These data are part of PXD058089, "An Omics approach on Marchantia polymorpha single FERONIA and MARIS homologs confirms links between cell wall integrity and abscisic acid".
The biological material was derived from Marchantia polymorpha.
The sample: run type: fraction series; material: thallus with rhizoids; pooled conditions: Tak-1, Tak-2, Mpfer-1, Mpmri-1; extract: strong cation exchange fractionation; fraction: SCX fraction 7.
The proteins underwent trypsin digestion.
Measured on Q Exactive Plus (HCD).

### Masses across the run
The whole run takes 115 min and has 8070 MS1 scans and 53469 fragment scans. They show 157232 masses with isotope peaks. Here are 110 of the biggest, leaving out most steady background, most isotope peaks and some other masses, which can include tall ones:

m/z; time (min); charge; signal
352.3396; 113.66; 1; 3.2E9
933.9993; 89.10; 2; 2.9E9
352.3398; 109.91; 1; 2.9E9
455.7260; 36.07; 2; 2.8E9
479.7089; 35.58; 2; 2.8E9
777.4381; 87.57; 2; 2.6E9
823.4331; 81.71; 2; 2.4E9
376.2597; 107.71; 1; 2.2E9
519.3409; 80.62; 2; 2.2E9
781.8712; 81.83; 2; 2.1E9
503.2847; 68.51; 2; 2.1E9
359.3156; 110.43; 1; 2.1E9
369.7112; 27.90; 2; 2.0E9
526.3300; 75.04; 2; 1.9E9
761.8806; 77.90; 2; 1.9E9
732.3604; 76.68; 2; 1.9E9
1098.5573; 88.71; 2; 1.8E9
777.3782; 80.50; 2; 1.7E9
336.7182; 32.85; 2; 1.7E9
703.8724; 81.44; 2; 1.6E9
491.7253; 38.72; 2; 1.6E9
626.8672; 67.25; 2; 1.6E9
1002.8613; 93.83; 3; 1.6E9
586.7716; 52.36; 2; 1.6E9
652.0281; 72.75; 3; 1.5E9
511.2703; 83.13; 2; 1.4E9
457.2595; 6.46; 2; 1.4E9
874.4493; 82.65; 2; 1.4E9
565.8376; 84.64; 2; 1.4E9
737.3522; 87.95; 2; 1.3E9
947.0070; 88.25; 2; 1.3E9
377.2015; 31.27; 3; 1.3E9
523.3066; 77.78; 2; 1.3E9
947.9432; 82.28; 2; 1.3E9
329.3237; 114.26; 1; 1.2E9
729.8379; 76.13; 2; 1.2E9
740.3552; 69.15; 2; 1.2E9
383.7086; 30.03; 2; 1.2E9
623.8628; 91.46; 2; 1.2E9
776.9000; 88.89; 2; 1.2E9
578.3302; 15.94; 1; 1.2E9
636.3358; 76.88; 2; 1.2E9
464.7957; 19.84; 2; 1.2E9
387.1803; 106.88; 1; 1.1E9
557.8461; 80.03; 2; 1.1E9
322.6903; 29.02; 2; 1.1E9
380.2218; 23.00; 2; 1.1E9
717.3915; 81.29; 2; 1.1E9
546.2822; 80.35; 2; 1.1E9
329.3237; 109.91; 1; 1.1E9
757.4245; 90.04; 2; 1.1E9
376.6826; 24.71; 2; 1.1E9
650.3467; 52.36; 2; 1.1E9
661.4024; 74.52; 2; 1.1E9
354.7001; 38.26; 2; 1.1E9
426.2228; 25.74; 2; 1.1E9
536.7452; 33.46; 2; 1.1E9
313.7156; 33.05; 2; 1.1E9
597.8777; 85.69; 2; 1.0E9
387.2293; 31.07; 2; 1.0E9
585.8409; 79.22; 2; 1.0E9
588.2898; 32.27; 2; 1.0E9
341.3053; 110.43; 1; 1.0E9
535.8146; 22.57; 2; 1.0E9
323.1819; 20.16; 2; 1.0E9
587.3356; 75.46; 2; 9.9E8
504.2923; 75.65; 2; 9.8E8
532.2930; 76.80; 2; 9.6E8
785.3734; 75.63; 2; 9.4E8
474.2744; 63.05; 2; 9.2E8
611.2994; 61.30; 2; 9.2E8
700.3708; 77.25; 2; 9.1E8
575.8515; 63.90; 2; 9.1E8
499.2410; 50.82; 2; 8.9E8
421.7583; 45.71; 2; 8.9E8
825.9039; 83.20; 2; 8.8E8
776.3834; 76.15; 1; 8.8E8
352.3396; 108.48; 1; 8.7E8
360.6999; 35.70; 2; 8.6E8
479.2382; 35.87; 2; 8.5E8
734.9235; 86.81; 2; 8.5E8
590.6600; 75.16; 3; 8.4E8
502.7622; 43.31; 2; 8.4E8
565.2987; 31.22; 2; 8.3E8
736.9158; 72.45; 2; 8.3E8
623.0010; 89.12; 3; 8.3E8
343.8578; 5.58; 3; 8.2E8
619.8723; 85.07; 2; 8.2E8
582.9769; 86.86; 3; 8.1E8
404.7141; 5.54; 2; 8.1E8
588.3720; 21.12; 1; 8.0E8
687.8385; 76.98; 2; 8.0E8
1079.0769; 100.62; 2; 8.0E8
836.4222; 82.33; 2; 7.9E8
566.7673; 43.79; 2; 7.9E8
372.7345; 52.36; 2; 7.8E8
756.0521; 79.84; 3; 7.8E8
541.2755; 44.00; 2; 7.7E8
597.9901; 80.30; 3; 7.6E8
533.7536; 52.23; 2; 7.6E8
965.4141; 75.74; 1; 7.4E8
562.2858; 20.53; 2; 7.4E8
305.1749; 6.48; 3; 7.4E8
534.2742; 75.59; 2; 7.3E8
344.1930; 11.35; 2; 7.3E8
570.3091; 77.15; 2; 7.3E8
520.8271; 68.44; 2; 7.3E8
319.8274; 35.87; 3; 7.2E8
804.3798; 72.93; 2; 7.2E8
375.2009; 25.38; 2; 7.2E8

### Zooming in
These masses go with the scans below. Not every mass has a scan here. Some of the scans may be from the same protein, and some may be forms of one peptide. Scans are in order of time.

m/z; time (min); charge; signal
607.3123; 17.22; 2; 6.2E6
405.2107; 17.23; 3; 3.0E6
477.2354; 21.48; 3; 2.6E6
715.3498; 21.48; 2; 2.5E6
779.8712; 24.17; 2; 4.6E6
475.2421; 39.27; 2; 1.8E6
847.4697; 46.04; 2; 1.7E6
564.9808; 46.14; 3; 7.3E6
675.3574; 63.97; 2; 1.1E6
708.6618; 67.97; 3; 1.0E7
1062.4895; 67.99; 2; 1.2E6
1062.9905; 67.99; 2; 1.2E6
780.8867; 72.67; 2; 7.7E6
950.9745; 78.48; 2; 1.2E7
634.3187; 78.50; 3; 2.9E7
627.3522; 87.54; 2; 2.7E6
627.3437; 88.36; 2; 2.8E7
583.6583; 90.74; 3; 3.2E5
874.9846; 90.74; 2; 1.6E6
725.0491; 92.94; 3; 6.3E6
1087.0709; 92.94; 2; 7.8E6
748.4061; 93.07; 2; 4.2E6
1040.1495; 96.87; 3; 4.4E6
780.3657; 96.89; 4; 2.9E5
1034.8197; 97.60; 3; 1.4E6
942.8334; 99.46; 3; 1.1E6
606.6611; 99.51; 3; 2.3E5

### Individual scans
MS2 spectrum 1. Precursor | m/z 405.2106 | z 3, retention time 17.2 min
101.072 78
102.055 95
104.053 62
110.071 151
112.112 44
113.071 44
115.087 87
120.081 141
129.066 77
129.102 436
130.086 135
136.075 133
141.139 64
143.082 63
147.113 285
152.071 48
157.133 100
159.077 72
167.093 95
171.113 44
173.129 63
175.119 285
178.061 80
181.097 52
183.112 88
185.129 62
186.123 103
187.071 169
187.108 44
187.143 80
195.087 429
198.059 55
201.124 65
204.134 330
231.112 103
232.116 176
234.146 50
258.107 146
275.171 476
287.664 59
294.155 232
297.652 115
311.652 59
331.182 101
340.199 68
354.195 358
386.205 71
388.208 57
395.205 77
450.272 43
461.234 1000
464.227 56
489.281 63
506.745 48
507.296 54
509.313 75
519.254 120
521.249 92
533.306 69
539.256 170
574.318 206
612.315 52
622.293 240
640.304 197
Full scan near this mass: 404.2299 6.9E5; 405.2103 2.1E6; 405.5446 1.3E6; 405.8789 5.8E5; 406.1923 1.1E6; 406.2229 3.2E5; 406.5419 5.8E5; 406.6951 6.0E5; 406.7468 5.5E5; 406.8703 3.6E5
Call: GHVTSGTLGEAGK
P(correct): 0.99
Could also be: n/a
Annotated peaks: y5 461.234 | y3 275.171 | y1-H2O 129.102 | b2 195.087 | y2 204.134 | y1 147.113 | b7-H2O 622.293 | b3 294.155 | y6 574.318 | b7 640.304 | b6 539.256 | internal-GE 187.071 | Imm-H 110.071 | internal-GEA 258.107 | y1-NH3 130.086 | y2-H2O 186.123 | a2 167.093 | Imm-E 102.055 | b6-H2O 521.249 | internal-VT-H2O 183.112 | internal-AG-CO 101.072 | internal-AG 129.066 | b4 395.205 | internal-GT 159.077 | y4-H2O 386.205 | internal-VT 201.124 | internal-VT-CO 173.129 | b7-H2O^2 311.652 | y6^2 287.664 | b5-H2O 464.227 | internal-LG 171.113 | y2-NH3 187.108

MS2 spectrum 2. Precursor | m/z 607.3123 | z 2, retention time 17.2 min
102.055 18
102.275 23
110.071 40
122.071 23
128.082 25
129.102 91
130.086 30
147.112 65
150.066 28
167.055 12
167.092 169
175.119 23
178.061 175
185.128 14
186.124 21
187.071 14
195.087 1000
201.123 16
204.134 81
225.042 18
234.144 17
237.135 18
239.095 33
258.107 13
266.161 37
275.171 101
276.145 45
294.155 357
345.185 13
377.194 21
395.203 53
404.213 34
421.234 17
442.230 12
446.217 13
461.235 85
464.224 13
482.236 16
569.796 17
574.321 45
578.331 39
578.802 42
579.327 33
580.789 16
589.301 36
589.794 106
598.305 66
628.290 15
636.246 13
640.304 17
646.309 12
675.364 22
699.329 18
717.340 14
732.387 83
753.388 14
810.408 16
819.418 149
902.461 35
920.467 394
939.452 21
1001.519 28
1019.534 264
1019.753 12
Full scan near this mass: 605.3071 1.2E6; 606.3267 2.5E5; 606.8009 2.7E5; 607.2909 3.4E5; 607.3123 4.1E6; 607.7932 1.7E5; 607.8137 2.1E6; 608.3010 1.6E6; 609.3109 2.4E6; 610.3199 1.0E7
The same neutral mass as scan 1, at another charge and at about the same time. Recurring here: scan 1's b3, b4, b7, y1, y2, y3, y5 and y6.
Call: GHVTSGTLGEAGK
P(correct): 0.99
Could also be: n/a
Annotated peaks: b2 195.087 | y10 920.467 | b3 294.155 | y11 1019.534 | a2 167.092 | y9 819.418 | y3 275.171 | y1-H2O 129.102 | y5 461.235 | y8 732.387 | y2 204.134 | p-H2O^2 598.305 | y1 147.112 | b4 395.203 | b3-H2O 276.145 | y6 574.321 | y12^2 578.802 | Imm-H 110.071 | a3 266.161 | y10-H2O 902.461 | y4 404.213 | y1-NH3 130.086 | y11-H2O 1001.519 | y7 675.364 | b10 939.452 | y2-H2O 186.124 | b8^2 377.194 | Imm-E 102.055 | internal-HV 237.135 | b7 640.304 | y12-H2O^2 569.796 | b9 810.408 | b5 482.236 | internal-VT 201.123 | internal-GE 187.071 | b8 753.388 | internal-GEA 258.107 | b5-H2O 464.224

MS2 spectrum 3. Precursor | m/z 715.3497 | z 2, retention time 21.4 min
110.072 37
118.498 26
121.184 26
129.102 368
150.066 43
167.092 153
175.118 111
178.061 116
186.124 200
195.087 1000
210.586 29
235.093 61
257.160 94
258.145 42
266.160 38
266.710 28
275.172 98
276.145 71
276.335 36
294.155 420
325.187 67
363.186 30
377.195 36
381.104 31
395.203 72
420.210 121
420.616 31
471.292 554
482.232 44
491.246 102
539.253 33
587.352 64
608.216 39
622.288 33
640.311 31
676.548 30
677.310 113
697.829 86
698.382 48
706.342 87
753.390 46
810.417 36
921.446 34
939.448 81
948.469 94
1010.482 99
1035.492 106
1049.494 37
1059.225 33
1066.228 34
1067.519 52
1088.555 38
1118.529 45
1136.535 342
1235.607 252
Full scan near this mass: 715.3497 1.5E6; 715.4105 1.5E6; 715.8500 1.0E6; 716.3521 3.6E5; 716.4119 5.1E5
Relative to scan 2, this peptide measures about 216.07 Da heavier. Shared peaks include scan 2's b3, b4, b5, b7, b8, b8^2, b9 and b10. Moved by the same mass: scan 2's y1 to 363.186 (y3 here), y2 to 420.210 (y4 here), y3 to 491.246 (y5 here), y5 to 677.310 (y7 here), y8 to 948.469 (y10 here).
Call: GHVTSGTLGEAGKSE
P(correct): 0.99
Could also be: n/a
Annotated peaks: b2 195.087 | b3 294.155 | y12 1136.535 | y13 1235.607 | internal-GK 186.124 | a2 167.092 | y4 420.210 | y7 677.310 | y11 1035.492 | y5 491.246 | b11 1010.482 | internal-AGK 257.160 | y10 948.469 | p-H2O^2 706.342 | b10 939.448 | b4 395.203 | b3-H2O 276.145 | y2 235.093 | b12 1067.519 | b8 753.390 | y12-H2O 1118.529 | b5 482.232 | a3 266.160 | Imm-H 110.072 | b12-H2O 1049.494 | b8^2 377.195 | b9 810.417 | b10-H2O 921.446 | b7-H2O 622.288 | b6 539.253 | b7 640.311 | y3 363.186

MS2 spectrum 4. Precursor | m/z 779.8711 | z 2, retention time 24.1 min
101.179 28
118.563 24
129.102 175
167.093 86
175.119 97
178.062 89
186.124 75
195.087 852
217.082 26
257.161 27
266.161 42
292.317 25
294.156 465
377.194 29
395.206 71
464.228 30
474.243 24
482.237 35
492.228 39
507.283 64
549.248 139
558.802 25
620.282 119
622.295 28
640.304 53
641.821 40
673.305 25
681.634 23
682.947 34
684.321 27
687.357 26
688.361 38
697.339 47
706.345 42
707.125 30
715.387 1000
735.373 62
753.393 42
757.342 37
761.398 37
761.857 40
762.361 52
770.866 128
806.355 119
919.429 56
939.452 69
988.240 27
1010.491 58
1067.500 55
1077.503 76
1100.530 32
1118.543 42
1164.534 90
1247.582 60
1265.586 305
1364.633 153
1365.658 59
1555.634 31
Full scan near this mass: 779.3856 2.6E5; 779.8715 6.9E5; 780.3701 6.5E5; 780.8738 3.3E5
Against scan 3, this peptide measures about 129.04 Da heavier. The peaks in common include scan 3's b4, b5, b7, b8, b8^2, b10, b11 and b12. Moved by the same mass: that scan's y3 to 492.228 (y4 here), y4 to 549.248 (y5 here), y5 to 620.282 (y6 here), y7 to 806.355 (y8 here), y10 to 1077.503 (y11 here).
Call: GHVTSGTLGEAGKSEE
P(correct): 0.99
Could also be: n/a
Annotated peaks: b2 195.087 | b3 294.156 | y13 1265.586 | y14 1364.633 | y5 549.248 | p-H2O^2 770.866 | y6 620.282 | y8 806.355 | y12 1164.534 | a2 167.093 | y11 1077.503 | internal-GK 186.124 | b4 395.206 | b10 939.452 | b8-H2O 735.373 | y13-H2O 1247.582 | b11 1010.491 | y9 919.429 | b12 1067.500 | b7 640.304 | b15-H2O^2 697.339 | a3 266.161 | b15^2 706.345 | b8 753.393 | b14^2 641.821 | y4 492.228 | b5 482.237 | b5-H2O 464.228 | b8^2 377.194 | b7-H2O 622.295 | internal-AGK 257.161 | internal-SE 217.082

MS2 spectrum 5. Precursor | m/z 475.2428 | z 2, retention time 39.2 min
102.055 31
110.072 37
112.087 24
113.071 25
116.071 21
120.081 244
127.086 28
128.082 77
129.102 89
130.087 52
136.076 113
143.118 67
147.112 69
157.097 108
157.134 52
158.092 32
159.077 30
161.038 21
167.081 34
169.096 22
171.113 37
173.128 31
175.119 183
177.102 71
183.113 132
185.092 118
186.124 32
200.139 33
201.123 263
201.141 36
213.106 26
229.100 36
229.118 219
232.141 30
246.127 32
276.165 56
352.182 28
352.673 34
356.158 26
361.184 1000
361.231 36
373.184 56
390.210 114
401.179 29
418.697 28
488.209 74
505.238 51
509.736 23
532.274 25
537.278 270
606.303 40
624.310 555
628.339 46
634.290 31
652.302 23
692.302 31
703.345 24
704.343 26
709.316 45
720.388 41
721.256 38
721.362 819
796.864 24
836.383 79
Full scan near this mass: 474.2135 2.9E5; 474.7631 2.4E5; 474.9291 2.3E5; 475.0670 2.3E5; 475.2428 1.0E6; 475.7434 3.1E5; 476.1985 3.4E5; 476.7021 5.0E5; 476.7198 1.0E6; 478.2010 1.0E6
Call: IDPSFNTR
P(correct): 0.99
Could also be: n/a
Annotated peaks: y6^2 361.184 | y6 721.362 | y5 624.310 | y4 537.278 | a2 201.123 | Imm-F 120.081 | b2 229.118 | y1 175.119 | internal-PS 185.092 | y3 390.210 | internal-PS-CO 157.097 | y7 836.383 | y3-NH3 373.184 | y2 276.165 | y5-H2O 606.303 | internal-PS-H2O 167.081 | y6-NH3^2 352.673 | y1-NH3 158.092 | y7^2 418.697 | y6-H2O^2 352.182 | y6-H2O 703.345 | Imm-R-NH3 112.087

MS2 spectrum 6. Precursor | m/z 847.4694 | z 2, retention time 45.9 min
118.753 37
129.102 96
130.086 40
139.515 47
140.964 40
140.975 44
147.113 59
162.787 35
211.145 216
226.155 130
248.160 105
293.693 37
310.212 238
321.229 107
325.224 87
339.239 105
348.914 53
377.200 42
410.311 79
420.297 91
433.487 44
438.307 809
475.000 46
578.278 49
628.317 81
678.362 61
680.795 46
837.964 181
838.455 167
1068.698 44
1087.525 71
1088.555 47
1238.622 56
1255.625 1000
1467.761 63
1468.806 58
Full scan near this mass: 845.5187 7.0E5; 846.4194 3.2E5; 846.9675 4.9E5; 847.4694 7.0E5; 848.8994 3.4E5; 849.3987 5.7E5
Call: KPLVPAGPNIQSNETK picked at isotope +1
P(correct): 0.99
Could also be: n/a
Annotated peaks: y12 1255.625 | b4 438.307 | internal-PLV 310.212 | internal-PL 211.145 | p-H2O^2 837.964 | p-NH3^2 838.455 | b2 226.155 | b3-H2O 321.229 | y2 248.160 | b3 339.239 | y1-H2O 129.102 | b4-H2O 420.297 | y12^2 628.317 | a4 410.311 | y1 147.113 | y5 578.278 | y3 377.200 | y1-NH3 130.086

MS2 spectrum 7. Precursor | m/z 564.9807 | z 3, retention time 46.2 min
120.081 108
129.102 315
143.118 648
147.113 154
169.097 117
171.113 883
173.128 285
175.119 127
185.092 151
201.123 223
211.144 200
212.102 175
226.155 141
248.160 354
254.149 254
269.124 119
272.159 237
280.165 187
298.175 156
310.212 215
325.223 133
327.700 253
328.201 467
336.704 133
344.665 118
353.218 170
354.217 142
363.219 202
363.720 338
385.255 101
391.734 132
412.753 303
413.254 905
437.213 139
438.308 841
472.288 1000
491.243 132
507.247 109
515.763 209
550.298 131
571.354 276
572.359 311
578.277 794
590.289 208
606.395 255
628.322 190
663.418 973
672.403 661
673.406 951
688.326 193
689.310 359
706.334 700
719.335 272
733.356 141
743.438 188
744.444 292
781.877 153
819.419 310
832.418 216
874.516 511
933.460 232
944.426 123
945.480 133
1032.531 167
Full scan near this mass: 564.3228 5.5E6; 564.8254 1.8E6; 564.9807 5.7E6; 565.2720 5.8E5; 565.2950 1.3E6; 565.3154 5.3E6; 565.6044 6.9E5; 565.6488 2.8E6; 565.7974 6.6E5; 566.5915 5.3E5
Call: KPLVPAGPNIQSNETK
P(correct): 0.99
Could also be: n/a
Annotated peaks: b7 663.418 | b4 438.308 | y5 578.277 | y6 706.334 | b9 874.516 | y6-NH3 689.310 | y2 248.160 | y1-H2O 129.102 | y7 819.419 | b6 606.395 | y8 933.460 | internal-PLV 310.212 | y9^2 515.763 | b4-NH3^2 211.144 | y6-H2O 688.326 | y12^2 628.322 | b8-NH3 743.438 | y1 147.113 | b2 226.155 | internal-PAGPN 437.213 | y4 491.243 | internal-PAGPNI 550.298 | internal-GPN 269.124 | y6-H2O^2 344.665 | y9-NH3^2 507.247

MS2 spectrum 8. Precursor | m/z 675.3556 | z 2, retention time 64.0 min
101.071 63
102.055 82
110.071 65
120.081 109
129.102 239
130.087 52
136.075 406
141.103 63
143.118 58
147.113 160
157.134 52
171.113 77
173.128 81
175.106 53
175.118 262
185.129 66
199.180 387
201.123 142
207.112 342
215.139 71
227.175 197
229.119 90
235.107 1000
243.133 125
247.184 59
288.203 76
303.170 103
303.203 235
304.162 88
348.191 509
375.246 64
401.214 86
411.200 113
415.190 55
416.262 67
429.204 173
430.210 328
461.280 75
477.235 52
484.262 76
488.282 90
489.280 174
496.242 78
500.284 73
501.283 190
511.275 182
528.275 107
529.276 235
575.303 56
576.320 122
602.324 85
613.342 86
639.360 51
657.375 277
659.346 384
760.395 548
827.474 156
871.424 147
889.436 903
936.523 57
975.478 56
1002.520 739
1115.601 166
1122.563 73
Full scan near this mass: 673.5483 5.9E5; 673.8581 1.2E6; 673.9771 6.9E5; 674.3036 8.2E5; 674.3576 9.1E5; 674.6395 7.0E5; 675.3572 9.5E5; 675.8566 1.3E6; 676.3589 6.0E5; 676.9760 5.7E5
Call: YAIIETGGQ[Deamidated]QLR
P(correct): 0.80
Could also be: YAIIETGGQQ[Deamidated]LR [0.15]
These differ only in where the modification sits.
Annotated peaks (top candidate): b2 235.107 | y8 889.436 | y9 1002.520 | y7 760.395 | b3 348.191 | Imm-Y 136.075 | internal-II-CO 199.180 | y6 659.346 | a2 207.112 | y1 175.118 | internal-II 227.175 | y10 1115.601 | y8-H2O 871.424 | internal-IE 243.133 | y4-NH3 528.275 | y5 602.324 | Imm-E 102.055 | y2 288.203 | b4 461.280 | internal-IE-CO 215.139 | y3 416.262 | internal-AI 185.129 | Imm-Q 101.071 | internal-AI-CO 157.134

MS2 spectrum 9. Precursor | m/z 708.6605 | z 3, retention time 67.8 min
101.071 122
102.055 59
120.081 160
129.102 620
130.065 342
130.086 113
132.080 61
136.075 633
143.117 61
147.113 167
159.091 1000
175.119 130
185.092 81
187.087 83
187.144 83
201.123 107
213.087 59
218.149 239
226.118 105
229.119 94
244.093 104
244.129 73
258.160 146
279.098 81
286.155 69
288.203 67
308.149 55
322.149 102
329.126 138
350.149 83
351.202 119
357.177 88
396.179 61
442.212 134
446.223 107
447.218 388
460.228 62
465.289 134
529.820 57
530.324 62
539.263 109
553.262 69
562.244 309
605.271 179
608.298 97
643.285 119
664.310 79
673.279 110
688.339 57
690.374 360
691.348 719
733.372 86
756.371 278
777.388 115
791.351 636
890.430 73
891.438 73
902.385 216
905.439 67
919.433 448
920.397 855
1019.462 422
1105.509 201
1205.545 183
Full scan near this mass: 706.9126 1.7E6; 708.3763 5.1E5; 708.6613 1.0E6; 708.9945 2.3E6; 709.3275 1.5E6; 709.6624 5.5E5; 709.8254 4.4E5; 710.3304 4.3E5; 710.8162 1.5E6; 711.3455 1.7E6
Call: ADKPAC[Carbamidomethyl]LYWVETQDGGDAK
P(correct): 0.99
Could also be: n/a
Annotated peaks: Imm-W 159.091 | y9 920.397 | y8 791.351 | Imm-Y 136.075 | y1-H2O 129.102 | b8 919.433 | y10 1019.462 | y5 447.218 | y6 562.244 | b7 756.371 | y2 218.149 | y9-H2O 902.385 | b9 1105.509 | y11 1205.545 | internal-PAC[Carbamidomethyl]LY 605.271 | y1 147.113 | internal-WV-CO 258.160 | internal-PAC[Carbamidomethyl] 329.126 | internal-PAC[Carbamidomethyl]L 442.212 | Imm-Q 101.071 | b6 643.285 | y1-NH3 130.086 | y7-NH3 673.279 | y2-NH3 201.123 | internal-QD 244.093 | b6^2 322.149 | internal-VE 229.119 | internal-YW 350.149 | y4-NH3^2 187.087 | internal-DK 244.129 | a8 891.438 | internal-WV 286.155 | b9^2 553.262 | y8^2 396.179 | Imm-E 102.055

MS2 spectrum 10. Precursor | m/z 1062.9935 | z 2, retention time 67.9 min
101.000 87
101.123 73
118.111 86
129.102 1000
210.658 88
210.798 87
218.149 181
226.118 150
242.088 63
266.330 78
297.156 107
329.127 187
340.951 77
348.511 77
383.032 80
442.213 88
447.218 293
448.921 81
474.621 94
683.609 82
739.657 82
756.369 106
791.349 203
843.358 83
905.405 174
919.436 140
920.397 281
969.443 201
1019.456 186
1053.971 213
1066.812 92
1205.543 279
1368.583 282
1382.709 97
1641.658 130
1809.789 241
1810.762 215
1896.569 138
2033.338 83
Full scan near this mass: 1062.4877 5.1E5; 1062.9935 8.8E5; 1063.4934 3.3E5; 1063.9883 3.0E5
Call: ADKPAC[Carbamidomethyl]LYWVETQDGGDAK picked at isotope +1
P(correct): 0.99
Could also be: n/a
Annotated peaks: y1-H2O 129.102 | y5 447.218 | y12 1368.583 | y9 920.397 | y11 1205.543 | y16 1809.789 | p-NH3^2 1053.971 | y8 791.349 | y17^2 969.443 | internal-PAC[Carbamidomethyl] 329.127 | y10 1019.456 | y2 218.149 | y16^2 905.405 | b8 919.436 | b3-H2O 297.156 | b7 756.369 | internal-PAC[Carbamidomethyl]L 442.213

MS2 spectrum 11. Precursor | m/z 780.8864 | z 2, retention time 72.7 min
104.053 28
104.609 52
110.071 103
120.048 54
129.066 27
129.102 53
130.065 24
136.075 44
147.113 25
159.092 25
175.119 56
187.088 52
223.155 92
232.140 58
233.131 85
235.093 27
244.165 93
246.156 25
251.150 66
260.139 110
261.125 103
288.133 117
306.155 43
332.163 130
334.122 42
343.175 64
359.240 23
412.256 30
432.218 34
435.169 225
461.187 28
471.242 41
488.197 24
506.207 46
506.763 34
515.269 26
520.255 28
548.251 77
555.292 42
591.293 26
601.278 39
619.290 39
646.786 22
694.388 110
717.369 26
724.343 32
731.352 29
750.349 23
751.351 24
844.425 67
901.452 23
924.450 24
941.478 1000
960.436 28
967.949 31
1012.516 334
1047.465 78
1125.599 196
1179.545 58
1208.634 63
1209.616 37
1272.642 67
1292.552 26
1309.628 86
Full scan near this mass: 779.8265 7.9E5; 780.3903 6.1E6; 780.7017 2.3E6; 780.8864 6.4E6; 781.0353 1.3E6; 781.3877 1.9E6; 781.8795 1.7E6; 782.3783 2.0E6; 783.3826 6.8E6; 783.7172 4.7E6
Call: TWM[Oxidation]IAPGNLQAEGR picked at isotope +1
P(correct): 0.98
Could also be: n/a
Annotated peaks: y9 941.478 | y10 1012.516 | b3 435.169 | y11 1125.599 | internal-M[Oxidation]IA 332.163 | b2 288.133 | a2 260.139 | internal-M[Oxidation]I 261.125 | internal-M[Oxidation]I-CO 233.131 | b4 548.251 | y12 1272.642 | y8 844.425 | y3-H2O 343.175 | y12-CH4SO 1208.634 | y2 232.140 | y1 175.119 | internal-WM[Oxidation] 334.122 | b5-CH4SO 555.292 | y9^2 471.242 | b5 619.290 | b5-H2O 601.278 | y4 432.218 | y10^2 506.763 | a4 520.255 | Imm-M 104.053 | a5 591.293 | Imm-W 159.092 | y9-NH3 924.450

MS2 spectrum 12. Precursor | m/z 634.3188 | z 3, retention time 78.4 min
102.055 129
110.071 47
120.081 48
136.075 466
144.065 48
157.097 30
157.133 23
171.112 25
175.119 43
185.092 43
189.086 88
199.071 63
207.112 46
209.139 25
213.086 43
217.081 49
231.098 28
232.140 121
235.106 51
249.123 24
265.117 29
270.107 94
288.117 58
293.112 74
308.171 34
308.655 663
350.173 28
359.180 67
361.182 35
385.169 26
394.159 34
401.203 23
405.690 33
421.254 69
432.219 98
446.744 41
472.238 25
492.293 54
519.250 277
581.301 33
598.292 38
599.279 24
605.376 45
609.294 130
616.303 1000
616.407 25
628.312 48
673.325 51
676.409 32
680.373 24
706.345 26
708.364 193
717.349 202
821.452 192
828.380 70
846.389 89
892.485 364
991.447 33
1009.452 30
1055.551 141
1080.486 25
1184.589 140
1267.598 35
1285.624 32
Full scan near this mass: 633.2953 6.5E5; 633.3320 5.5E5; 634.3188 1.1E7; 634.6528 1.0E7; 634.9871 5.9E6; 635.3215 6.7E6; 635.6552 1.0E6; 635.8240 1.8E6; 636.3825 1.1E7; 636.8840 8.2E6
Call: DTALAHVLAYETPSAEGR
P(correct): 0.99
Could also be: n/a
Annotated peaks: y6 616.303 | y6^2 308.655 | Imm-Y 136.075 | b9 892.485 | y5 519.250 | y7 717.349 | b7 708.364 | b8 821.452 | b10 1055.551 | b11 1184.589 | b6 609.294 | Imm-E 102.055 | y2 232.140 | y4 432.219 | b3-H2O 270.107 | y8 846.389 | a2 189.086 | internal-YE 293.112 | y8-H2O 828.380 | internal-LAHV 421.254 | y7^2 359.180 | b2-H2O 199.071 | b3 288.117 | internal-AY 235.106 | b2 217.081 | p-H2O^3 628.312 | Imm-H 110.071 | internal-AY-CO 207.112 | y1 175.119 | internal-ET-H2O 213.086 | internal-PS 185.092 | b9^2 446.744 | y6-H2O 598.292 | y3 361.182 | internal-YET 394.159 | internal-AHV 308.171 | y9-H2O 991.447 | a6 581.301 | b12 1285.624 | y9 1009.452 | internal-PS-CO 157.097 | internal-YE-CO 265.117 | internal-ET 231.098 | y7-H2O^2 350.173 | y13-H2O^2 706.345 | internal-PSAE 385.169 | b5 472.238 | y10 1080.486 | a7 680.373 | y6-NH3 599.279 | b4 401.203

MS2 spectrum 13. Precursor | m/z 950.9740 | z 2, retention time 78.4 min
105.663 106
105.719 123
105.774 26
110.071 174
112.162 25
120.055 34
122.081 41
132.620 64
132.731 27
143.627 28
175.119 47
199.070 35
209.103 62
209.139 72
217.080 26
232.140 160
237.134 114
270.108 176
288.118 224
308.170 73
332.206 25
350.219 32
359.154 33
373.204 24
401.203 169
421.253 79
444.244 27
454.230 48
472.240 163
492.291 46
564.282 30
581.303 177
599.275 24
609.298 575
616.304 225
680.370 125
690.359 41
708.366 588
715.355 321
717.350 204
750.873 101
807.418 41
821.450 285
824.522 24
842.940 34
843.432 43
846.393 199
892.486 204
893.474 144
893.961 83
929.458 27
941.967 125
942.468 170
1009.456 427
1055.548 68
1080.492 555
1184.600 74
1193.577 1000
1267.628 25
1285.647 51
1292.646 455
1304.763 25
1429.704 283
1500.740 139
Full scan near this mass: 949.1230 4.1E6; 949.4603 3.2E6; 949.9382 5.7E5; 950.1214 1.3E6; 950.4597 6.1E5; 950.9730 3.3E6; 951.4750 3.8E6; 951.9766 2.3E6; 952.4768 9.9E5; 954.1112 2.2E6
The same neutral mass as scan 12, at another charge and at about the same time. Shared peaks include scan 12's b12, y1, y2, y6, y7, y8, y9 and y10.
Call: DTALAHVLAYETPSAEGR
P(correct): 0.99
Could also be: n/a
Annotated peaks: y11 1193.577 | b7 708.366 | b6 609.298 | y10 1080.492 | y12 1292.646 | y9 1009.456 | y13^2 715.355 | b8 821.450 | y13 1429.704 | y6 616.304 | b3 288.118 | b9 892.486 | y7 717.350 | y8 846.393 | a6 581.303 | b3-H2O 270.108 | Imm-H 110.071 | p-H2O^2 iso1 942.468 | b4 401.203 | b5 472.240 | y2 232.140 | y14 1500.740 | a7 680.370 | p-H2O^2 941.967 | internal-HV 237.134 | y14^2 750.873 | internal-LAHV 421.253 | b11 1184.600 | internal-AHV 308.170 | internal-HV-CO 209.139 | b10 1055.548 | internal-AH 209.103 | b12 1285.647 | b5-H2O 454.230 | y1 175.119 | y15^2 807.418 | b7-H2O 690.359 | b2-H2O 199.070 | y16^2 842.940 | internal-HVL 350.219 | a5 444.244 | b2 217.080 | b12-H2O 1267.628 | a4 373.204 | y6-NH3 599.275

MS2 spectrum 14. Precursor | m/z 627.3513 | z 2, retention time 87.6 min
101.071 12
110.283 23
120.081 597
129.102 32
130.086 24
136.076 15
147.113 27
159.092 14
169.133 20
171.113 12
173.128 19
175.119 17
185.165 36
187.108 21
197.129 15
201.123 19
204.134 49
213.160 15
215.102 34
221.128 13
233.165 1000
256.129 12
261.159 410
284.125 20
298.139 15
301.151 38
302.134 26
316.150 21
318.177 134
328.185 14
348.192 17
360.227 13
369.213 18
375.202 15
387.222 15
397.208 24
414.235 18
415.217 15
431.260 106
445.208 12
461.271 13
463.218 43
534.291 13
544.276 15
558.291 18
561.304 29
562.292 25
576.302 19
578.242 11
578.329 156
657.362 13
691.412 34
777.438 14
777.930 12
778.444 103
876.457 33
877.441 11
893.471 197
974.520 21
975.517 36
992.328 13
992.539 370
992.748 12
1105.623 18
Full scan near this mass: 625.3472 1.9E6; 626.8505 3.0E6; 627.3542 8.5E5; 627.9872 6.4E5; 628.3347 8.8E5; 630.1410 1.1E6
Call: FIVDSIFLNGK picked at isotope +1
P(correct): 0.99
Could also be: n/a
Annotated peaks: a2 233.165 | Imm-F 120.081 | b2 261.159 | y9 992.539 | y8 893.471 | y5 578.329 | y3 318.177 | y4 431.260 | y7 778.444 | y2 204.134 | internal-DSIF 463.218 | y3-NH3 301.151 | internal-IV-CO 185.165 | y9-NH3 975.517 | internal-VD 215.102 | y6 691.412 | y1-H2O 129.102 | y5-NH3 561.304 | y1 147.113 | internal-VDS 302.134 | b5 562.292 | y1-NH3 130.086 | internal-DSI 316.150 | y9-H2O 974.520 | y2-NH3 187.108 | internal-VDS-H2O 284.125 | internal-SI 201.123 | internal-SI-CO 173.128 | y4-NH3 414.235 | y10 1105.623 | internal-SIF 348.192 | internal-IV 213.160 | internal-DSI-H2O 298.139 | internal-FLN 375.202 | b5-H2O 544.276 | internal-IVDS 415.217 | internal-IVD 328.185 | a5 534.291 | b6-H2O 657.362 | b3 360.227

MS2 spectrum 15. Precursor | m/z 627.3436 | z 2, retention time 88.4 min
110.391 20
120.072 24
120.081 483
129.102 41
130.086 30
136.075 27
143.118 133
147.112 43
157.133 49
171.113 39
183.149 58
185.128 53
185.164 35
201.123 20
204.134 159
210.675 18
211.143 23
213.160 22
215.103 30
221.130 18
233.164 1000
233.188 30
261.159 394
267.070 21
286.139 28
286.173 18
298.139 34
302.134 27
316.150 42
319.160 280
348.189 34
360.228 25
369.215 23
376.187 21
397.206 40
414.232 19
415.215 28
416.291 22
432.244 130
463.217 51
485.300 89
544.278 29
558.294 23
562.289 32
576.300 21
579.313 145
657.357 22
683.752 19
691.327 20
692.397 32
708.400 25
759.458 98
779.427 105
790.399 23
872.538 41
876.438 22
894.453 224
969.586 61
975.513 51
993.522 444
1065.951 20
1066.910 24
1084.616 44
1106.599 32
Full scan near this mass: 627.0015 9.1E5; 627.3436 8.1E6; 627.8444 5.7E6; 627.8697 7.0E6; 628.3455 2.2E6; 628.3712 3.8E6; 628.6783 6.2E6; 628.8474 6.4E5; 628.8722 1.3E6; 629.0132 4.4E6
Call: FIVDSIFLN[Deamidated]GK
P(correct): 0.99
Could also be: n/a
Annotated peaks: a2 233.164 | Imm-F 120.081 | y9 993.522 | b2 261.159 | y3 319.160 | y8 894.453 | y2 204.134 | y5 579.313 | y4 432.244 | y7 779.427 | internal-DSIF 463.217 | y9-H2O 975.513 | y1 147.112 | internal-DSI 316.150 | y1-H2O 129.102 | internal-IV-CO 185.164 | internal-DSI-H2O 298.139 | internal-SIF 348.189 | y10 1106.599 | b5 562.289 | y6 692.397 | internal-VD 215.103 | y1-NH3 130.086 | b5-H2O 544.278 | y4-NH3 415.215 | internal-LN[Deamidated]G 286.139 | y3-NH3 302.134 | b3 360.228 | internal-IV 213.160 | y8-H2O 876.438 | b6-H2O 657.357 | internal-FLN[Deamidated] 376.187 | internal-SI 201.123 | y4-H2O 414.232

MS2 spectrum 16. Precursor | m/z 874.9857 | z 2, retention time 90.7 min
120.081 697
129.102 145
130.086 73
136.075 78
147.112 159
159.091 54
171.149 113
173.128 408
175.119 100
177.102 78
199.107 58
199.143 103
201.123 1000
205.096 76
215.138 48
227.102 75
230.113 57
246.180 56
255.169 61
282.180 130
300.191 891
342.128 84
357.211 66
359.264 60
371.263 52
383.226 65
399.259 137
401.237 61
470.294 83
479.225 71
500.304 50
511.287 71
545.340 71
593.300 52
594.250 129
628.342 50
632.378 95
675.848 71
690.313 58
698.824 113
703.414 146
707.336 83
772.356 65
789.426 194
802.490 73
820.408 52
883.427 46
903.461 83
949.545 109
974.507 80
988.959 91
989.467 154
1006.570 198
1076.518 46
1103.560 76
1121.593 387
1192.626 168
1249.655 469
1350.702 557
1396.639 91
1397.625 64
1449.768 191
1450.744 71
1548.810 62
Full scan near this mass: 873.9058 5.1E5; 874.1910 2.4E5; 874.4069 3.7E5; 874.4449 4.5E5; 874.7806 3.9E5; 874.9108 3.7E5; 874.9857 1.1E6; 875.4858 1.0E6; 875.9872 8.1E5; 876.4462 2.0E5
Call: TVVVTGAN[Deamidated]GFIASWVVK
P(correct): 0.99
Could also be: n/a
Annotated peaks: b2 201.123 | b3 300.191 | Imm-F 120.081 | y13 1350.702 | y12 1249.655 | a2 173.128 | y10 1121.593 | y9 1006.570 | y14 1449.768 | y11 1192.626 | y1 147.112 | y1-H2O 129.102 | b4 399.259 | b3-H2O 282.180 | internal-VV-CO 171.149 | y8 949.545 | internal-VV 199.143 | internal-GF-CO 177.102 | internal-GF 205.096 | y1-NH3 130.086 | y13^2 675.848 | internal-VVTG 357.211 | internal-TGA 230.113 | y2 246.180 | Imm-W 159.091 | a4 371.263 | b5 500.304

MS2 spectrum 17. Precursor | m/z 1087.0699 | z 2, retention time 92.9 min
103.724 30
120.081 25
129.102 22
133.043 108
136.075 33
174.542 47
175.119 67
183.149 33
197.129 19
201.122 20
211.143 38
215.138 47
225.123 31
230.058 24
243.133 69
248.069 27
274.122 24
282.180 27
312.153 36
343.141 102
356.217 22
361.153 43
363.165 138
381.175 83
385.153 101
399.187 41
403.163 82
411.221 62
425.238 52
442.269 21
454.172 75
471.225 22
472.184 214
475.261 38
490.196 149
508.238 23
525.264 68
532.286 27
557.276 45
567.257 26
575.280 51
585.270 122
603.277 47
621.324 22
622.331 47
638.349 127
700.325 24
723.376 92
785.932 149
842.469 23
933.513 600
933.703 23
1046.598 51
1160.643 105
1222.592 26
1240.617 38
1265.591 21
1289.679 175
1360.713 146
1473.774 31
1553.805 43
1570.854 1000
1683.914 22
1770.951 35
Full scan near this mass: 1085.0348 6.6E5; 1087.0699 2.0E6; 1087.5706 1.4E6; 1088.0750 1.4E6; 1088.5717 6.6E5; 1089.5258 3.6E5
Call: EIC[Carbamidomethyl]SLPLAENIPITFNSVR
P(correct): 0.99
Could also be: n/a
Annotated peaks: y14 1570.854 | y8 933.513 | b4-H2O 472.184 | y11 1289.679 | b4 490.196 | y14^2 785.932 | y12 1360.713 | internal-TFN 363.165 | internal-PLAENI 638.349 | b5-H2O 585.270 | Imm-C(cam) 133.043 | y10 1160.643 | internal-IC[Carbamidomethyl]S-H2O 343.141 | b3-H2O 385.153 | y6 723.376 | b3 403.163 | b2 243.133 | internal-PLAEN 525.264 | y1 175.119 | internal-PLAE 411.221 | a5 575.280 | y9 1046.598 | y5 622.331 | a2 215.138 | b5 603.277 | internal-IC[Carbamidomethyl]S 361.153 | y14-NH3 1553.805 | internal-LP 211.143 | y4 475.261 | b11 1240.617 | y16 1770.951 | internal-LP-CO 183.149 | b2-H2O 225.123 | internal-PLA 282.180 | internal-C[Carbamidomethyl]S 248.069 | b11-H2O 1222.592 | Imm-F 120.081 | internal-IC[Carbamidomethyl] 274.122 | b6 700.325 | internal-C[Carbamidomethyl]S-H2O 230.058 | y15^2 842.469 | y15 1683.914 | internal-SL 201.122

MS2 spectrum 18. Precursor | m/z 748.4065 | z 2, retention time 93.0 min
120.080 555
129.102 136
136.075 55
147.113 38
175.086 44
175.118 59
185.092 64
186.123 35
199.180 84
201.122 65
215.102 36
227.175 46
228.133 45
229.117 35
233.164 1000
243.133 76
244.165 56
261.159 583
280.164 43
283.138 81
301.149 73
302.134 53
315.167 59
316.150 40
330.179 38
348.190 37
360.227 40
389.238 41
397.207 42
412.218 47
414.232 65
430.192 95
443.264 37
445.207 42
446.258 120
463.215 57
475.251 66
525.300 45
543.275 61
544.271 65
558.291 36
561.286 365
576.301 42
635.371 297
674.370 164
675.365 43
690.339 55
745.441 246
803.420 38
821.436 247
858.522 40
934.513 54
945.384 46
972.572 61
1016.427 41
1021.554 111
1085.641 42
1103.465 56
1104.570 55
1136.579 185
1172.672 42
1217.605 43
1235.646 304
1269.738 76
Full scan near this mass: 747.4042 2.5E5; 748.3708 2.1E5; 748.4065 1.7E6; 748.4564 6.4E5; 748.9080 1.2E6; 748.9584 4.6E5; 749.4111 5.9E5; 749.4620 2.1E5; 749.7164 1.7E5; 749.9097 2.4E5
Against scan 15, this peptide measures about 242.13 Da heavier. The peaks in common include scan 15's b2 and b3. Shifted by that mass: that scan's y1 to 389.238 (y3 here), y2 to 446.258 (y4 here), y3 to 561.286 (y5 here), y4 to 674.370 (y6 here), y5 to 821.436 (y7 here).
Call: FIVDSIFLN[Deamidated]GKEI
P(correct): 0.99
Could also be: n/a
Annotated peaks: a2 233.164 | b2 261.159 | Imm-F 120.080 | y5 561.286 | b11 1235.646 | y7 821.436 | y10 1136.579 | y6 674.370 | y4 446.258 | y9 1021.554 | internal-N[Deamidated]GKE 430.192 | y2-H2O 243.133 | internal-N[Deamidated]GK 301.149 | b4 475.251 | b5-H2O 544.271 | internal-LN[Deamidated]GK 414.232 | internal-SI 201.122 | y5-H2O 543.275 | internal-GKE 315.167 | internal-DSIF 463.215 | y8 934.513 | internal-VDS 302.134 | b6 675.365 | y3 389.238 | internal-DSI 316.150 | b3 360.227 | internal-SIF-H2O 330.179 | y7-H2O 803.420 | internal-SIF 348.190 | internal-VD 215.102 | internal-LN[Deamidated] 229.117 | internal-GK 186.123

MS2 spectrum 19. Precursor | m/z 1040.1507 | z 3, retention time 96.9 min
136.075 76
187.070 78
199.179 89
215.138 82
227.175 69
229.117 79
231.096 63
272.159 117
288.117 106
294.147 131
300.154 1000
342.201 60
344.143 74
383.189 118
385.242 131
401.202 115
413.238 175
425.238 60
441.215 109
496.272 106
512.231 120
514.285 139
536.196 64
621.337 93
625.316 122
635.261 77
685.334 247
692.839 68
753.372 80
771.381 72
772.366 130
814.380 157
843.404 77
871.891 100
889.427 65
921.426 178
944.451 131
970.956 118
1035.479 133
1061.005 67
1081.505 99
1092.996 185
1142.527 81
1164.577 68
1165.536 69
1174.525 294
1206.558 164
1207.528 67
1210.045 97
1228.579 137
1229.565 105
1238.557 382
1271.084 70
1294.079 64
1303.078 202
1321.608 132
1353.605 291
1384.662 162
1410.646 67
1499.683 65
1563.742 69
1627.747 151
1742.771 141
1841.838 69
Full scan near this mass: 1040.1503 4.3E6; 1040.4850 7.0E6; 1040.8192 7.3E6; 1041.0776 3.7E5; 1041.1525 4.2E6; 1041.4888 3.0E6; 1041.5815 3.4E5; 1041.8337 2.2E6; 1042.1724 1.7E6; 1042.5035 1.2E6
Call: ADLLTEGAYDEVVDGADGVFHTASPFFM[Oxidation]K
P(correct): 0.99
Could also be: n/a
Annotated peaks: b3 300.154 | y23^2 1238.557 | y21^2 1174.525 | y25^2 1353.605 | y5 685.334 | y24^2 1303.078 | y20^2 1092.996 | y17^2 921.426 | b4 413.238 | y23-CH4SO^2 1206.558 | y12 1384.662 | y15^2 814.380 | y15 1627.747 | y16 1742.771 | b5 514.285 | y10 1228.579 | y19^2 1035.479 | y25-CH4SO^2 1321.608 | y2 294.147 | a4 385.242 | y8 944.451 | y6 772.366 | b6-H2O 625.316 | y18^2 970.956 | a3 272.159 | internal-LTEG 401.202 | y3 441.215 | internal-TEG 288.117 | b5-H2O 496.272 | y16^2 871.891 | y9 1081.505 | y22^2 1210.045 | y5-CH4SO 621.337 | internal-LL-CO 199.179 | internal-LT 215.138 | y21-CH4SO^2 1142.527 | b8-H2O 753.372 | internal-DL 229.117 | b2 187.070 | y7 843.404 | Imm-Y 136.075 | internal-DEV 344.143 | b8 771.381 | y24-CH4SO^2 1271.084 | internal-LL 227.175 | y17 1841.838 | y15-CH4SO 1563.742 | y10-CH4SO 1164.577 | y12^2 692.839 | y17-CH4SO^2 889.427 | y13 1499.683 | y24-H2O^2 1294.079 | internal-TE 231.096 | internal-DLL 342.201

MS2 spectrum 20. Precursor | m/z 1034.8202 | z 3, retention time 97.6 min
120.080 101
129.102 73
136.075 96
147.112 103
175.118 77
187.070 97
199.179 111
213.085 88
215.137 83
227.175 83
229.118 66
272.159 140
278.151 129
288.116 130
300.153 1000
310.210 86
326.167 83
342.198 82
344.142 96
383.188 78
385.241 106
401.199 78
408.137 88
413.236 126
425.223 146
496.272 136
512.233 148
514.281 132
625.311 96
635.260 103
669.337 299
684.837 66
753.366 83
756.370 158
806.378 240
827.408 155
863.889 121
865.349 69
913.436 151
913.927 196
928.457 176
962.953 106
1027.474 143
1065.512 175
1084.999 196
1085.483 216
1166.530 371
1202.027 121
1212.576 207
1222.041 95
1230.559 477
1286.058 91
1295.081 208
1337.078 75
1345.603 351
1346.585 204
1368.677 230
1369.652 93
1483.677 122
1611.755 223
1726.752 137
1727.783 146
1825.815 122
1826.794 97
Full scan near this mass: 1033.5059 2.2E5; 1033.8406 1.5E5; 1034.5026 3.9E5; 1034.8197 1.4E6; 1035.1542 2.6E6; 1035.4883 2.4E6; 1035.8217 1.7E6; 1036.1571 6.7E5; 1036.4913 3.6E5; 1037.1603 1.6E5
Against scan 19, this peptide measures about 15.99 Da lighter. Recurring here: scan 19's b2, b3, b4 and b5. Shifted by that mass: that scan's y2 to 278.151, y3 to 425.223, y5 to 669.337, y6 to 756.370, y7 to 827.408.
Call: ADLLTEGAYDEVVDGADGVFHTASPFFMK
P(correct): 0.99
Could also be: n/a
Annotated peaks: b3 300.153 | y23^2 1230.559 | y21^2 1166.530 | y25^2 1345.603 | y5 669.337 | y15^2 806.378 | y12 1368.677 | y15 1611.755 | y24^2 1295.081 | y10 1212.576 | y20^2 1084.999 | y8 928.457 | y9 1065.512 | y6 756.370 | y7 827.408 | y17^2 913.436 | y3 425.223 | y19^2 1027.474 | a3 272.159 | y16 1726.752 | b5-H2O 496.272 | b5 514.281 | internal-TEG 288.116 | y2 278.151 | b4 413.236 | y17 1825.815 | y13 1483.677 | y22^2 1202.027 | y16^2 863.889 | internal-LL-CO 199.179 | a4 385.241 | y18^2 962.953 | y1 147.112 | Imm-F 120.080 | b2 187.070 | Imm-Y 136.075 | b6-H2O 625.311 | internal-DEV 344.142 | y23-NH3^2 1222.041 | y24-H2O^2 1286.058 | internal-YDE 408.137 | b8-H2O 753.366 | internal-LT 215.137 | internal-LL 227.175 | internal-DLL 342.198 | internal-LTEG 401.199 | y25-NH3^2 1337.078 | y1-H2O 129.102 | y12^2 684.837 | internal-DL 229.118

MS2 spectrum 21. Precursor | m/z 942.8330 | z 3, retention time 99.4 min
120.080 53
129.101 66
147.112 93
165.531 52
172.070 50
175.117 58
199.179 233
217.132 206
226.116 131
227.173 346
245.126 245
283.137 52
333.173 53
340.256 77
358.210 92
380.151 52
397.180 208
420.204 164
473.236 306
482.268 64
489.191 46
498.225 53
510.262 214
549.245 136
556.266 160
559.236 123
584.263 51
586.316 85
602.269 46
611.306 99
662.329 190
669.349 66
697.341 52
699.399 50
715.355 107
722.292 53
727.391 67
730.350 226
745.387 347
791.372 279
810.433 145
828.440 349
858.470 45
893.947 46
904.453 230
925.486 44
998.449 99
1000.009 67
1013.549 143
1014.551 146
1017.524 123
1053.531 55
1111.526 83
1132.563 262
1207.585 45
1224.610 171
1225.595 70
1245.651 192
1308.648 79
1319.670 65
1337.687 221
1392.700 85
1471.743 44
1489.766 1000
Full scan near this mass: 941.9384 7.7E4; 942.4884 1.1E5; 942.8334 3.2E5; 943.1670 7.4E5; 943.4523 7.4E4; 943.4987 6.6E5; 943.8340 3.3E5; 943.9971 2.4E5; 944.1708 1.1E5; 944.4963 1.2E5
Call: LLLN[Deamidated]GSGATPQGNIPFLDLLEIESGEK
P(correct): 0.90
Could also be: n/a
Annotated peaks: y13 1489.766 | b9 828.440 | y13^2 745.387 | b2 227.173 | internal-PFLD 473.236 | y7 791.372 | y10 1132.563 | internal-PF 245.126 | a2 199.179 | y8 904.453 | b14 1337.687 | internal-PQGNI 510.262 | internal-PQGN 397.180 | internal-PF-CO 217.132 | y11 1245.651 | y6 662.329 | b13 1224.610 | y4 420.204 | b9-H2O 810.433 | y5 549.245 | internal-PQ 226.116 | y1 147.112 | internal-IPF 358.210 | internal-PFLDL 586.316 | y12 1392.700 | b3 340.256 | b8 727.391 | y18^2 1000.009 | y1-H2O 129.101 | b14-H2O 1319.670 | y3 333.173 | Imm-F 120.080 | internal-PQG 283.137 | a8 699.399 | internal-GN 172.070 | b13-NH3 1207.585 | y13-H2O 1471.743 | b10 925.486

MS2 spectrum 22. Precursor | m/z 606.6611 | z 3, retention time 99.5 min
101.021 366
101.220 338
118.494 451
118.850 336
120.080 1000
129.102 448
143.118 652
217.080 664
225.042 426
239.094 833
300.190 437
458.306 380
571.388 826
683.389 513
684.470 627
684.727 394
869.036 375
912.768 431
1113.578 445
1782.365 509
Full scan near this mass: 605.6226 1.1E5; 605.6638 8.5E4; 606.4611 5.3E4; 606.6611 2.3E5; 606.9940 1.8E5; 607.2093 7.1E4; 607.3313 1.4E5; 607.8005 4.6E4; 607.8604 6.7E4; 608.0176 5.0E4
Call: SEEVADTAM[Oxidation]ALILGLLR
P(correct): 0.90
Could also be: n/a
Annotated peaks: y5 571.388 | b2 217.080 | y6 684.470 | y4 458.306

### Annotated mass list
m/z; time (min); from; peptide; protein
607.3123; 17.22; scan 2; GHVTSGTLGEAGK; Probable glutamyl endopeptidase, chloroplastic (A0AAF6BIF1)
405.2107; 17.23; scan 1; GHVTSGTLGEAGK; Probable glutamyl endopeptidase, chloroplastic (A0AAF6BIF1)
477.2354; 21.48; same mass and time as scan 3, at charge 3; GHVTSGTLGEAGKSE; Probable glutamyl endopeptidase, chloroplastic (A0AAF6BIF1)
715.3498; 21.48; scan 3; GHVTSGTLGEAGKSE; Probable glutamyl endopeptidase, chloroplastic (A0AAF6BIF1)
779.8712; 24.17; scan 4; GHVTSGTLGEAGKSEE; Probable glutamyl endopeptidase, chloroplastic (A0AAF6BIF1)
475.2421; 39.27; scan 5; IDPSFNTR; Probable glutamyl endopeptidase, chloroplastic (A0AAF6BIF1)
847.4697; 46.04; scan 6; KPLVPAGPNIQSNETK picked at isotope +1; Probable glutamyl endopeptidase, chloroplastic (A0AAF6BIF1)
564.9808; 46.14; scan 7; KPLVPAGPNIQSNETK; Probable glutamyl endopeptidase, chloroplastic (A0AAF6BIF1)
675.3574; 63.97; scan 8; YAIIETGGQ[Deamidated]QLR (site uncertain); rpl21
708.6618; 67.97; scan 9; ADKPAC[Carbamidomethyl]LYWVETQDGGDAK; Probable glutamyl endopeptidase, chloroplastic (A0AAF6BIF1)
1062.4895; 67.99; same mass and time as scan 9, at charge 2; ADKPAC[Carbamidomethyl]LYWVETQDGGDAK; Probable glutamyl endopeptidase, chloroplastic (A0AAF6BIF1)
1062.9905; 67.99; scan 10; ADKPAC[Carbamidomethyl]LYWVETQDGGDAK picked at isotope +1; Probable glutamyl endopeptidase, chloroplastic (A0AAF6BIF1)
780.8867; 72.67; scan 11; TWM[Oxidation]IAPGNLQAEGR picked at isotope +1; Probable glutamyl endopeptidase, chloroplastic (A0AAF6BIF1)
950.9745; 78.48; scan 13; DTALAHVLAYETPSAEGR; NAD-dependent epimerase/dehydratase domain-containing protein (A0A176WF21)
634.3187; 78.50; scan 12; DTALAHVLAYETPSAEGR; NAD-dependent epimerase/dehydratase domain-containing protein (A0A176WF21)
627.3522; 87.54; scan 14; FIVDSIFLNGK picked at isotope +1; rpl21
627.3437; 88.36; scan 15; FIVDSIFLN[Deamidated]GK; rpl21
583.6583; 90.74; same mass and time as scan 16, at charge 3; TVVVTGAN[Deamidated]GFIASWVVK; NAD-dependent epimerase/dehydratase domain-containing protein (A0A176WF21)
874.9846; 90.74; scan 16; TVVVTGAN[Deamidated]GFIASWVVK; NAD-dependent epimerase/dehydratase domain-containing protein (A0A176WF21)
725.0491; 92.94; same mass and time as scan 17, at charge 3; EIC[Carbamidomethyl]SLPLAENIPITFNSVR; Probable glutamyl endopeptidase, chloroplastic (A0AAF6BIF1)
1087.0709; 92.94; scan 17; EIC[Carbamidomethyl]SLPLAENIPITFNSVR; Probable glutamyl endopeptidase, chloroplastic (A0AAF6BIF1)
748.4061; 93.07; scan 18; FIVDSIFLN[Deamidated]GKEI; rpl21
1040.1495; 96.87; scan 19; ADLLTEGAYDEVVDGADGVFHTASPFFM[Oxidation]K; NAD-dependent epimerase/dehydratase domain-containing protein (A0A176WF21)
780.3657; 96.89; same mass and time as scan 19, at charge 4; ADLLTEGAYDEVVDGADGVFHTASPFFM[Oxidation]K; NAD-dependent epimerase/dehydratase domain-containing protein (A0A176WF21)
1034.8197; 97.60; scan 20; ADLLTEGAYDEVVDGADGVFHTASPFFMK; NAD-dependent epimerase/dehydratase domain-containing protein (A0A176WF21)
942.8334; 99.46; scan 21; LLLN[Deamidated]GSGATPQGNIPFLDLLEIESGEK; Probable glutamyl endopeptidase, chloroplastic (A0AAF6BIF1)
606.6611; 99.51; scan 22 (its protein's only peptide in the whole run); SEEVADTAM[Oxidation]ALILGLLR; D-isomer specific 2-hydroxyacid dehydrogenase NAD-binding domain-containing protein (A0A176VCB6) (rests on one peptide)

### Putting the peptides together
- Scans 1, 2, 3, 4, 5, 6, 7, 9, 10, 11, 17 and 21: 9 peptides of Probable glutamyl endopeptidase, chloroplastic (Mp_5g14730, A0AAF6BIF1). These scans cover residues 167-174, 291-306, 399-417, 427-445, 502-515, 556-582 and 935-950 of its 972 residues.
- Scans 8, 14, 15 and 18: 3 peptides of Large ribosomal subunit protein bL21c (rpl21, P06387). These scans cover residues 4-15 and 104-116 of its 116 residues.
- Scans 12, 13, 16, 19 and 20: 3 peptides of NAD-dependent epimerase/dehydratase domain-containing protein (AXG93_402s1490, A0A176WF21). These scans cover residues 8-24, 64-92 and 234-251 of its 328 residues.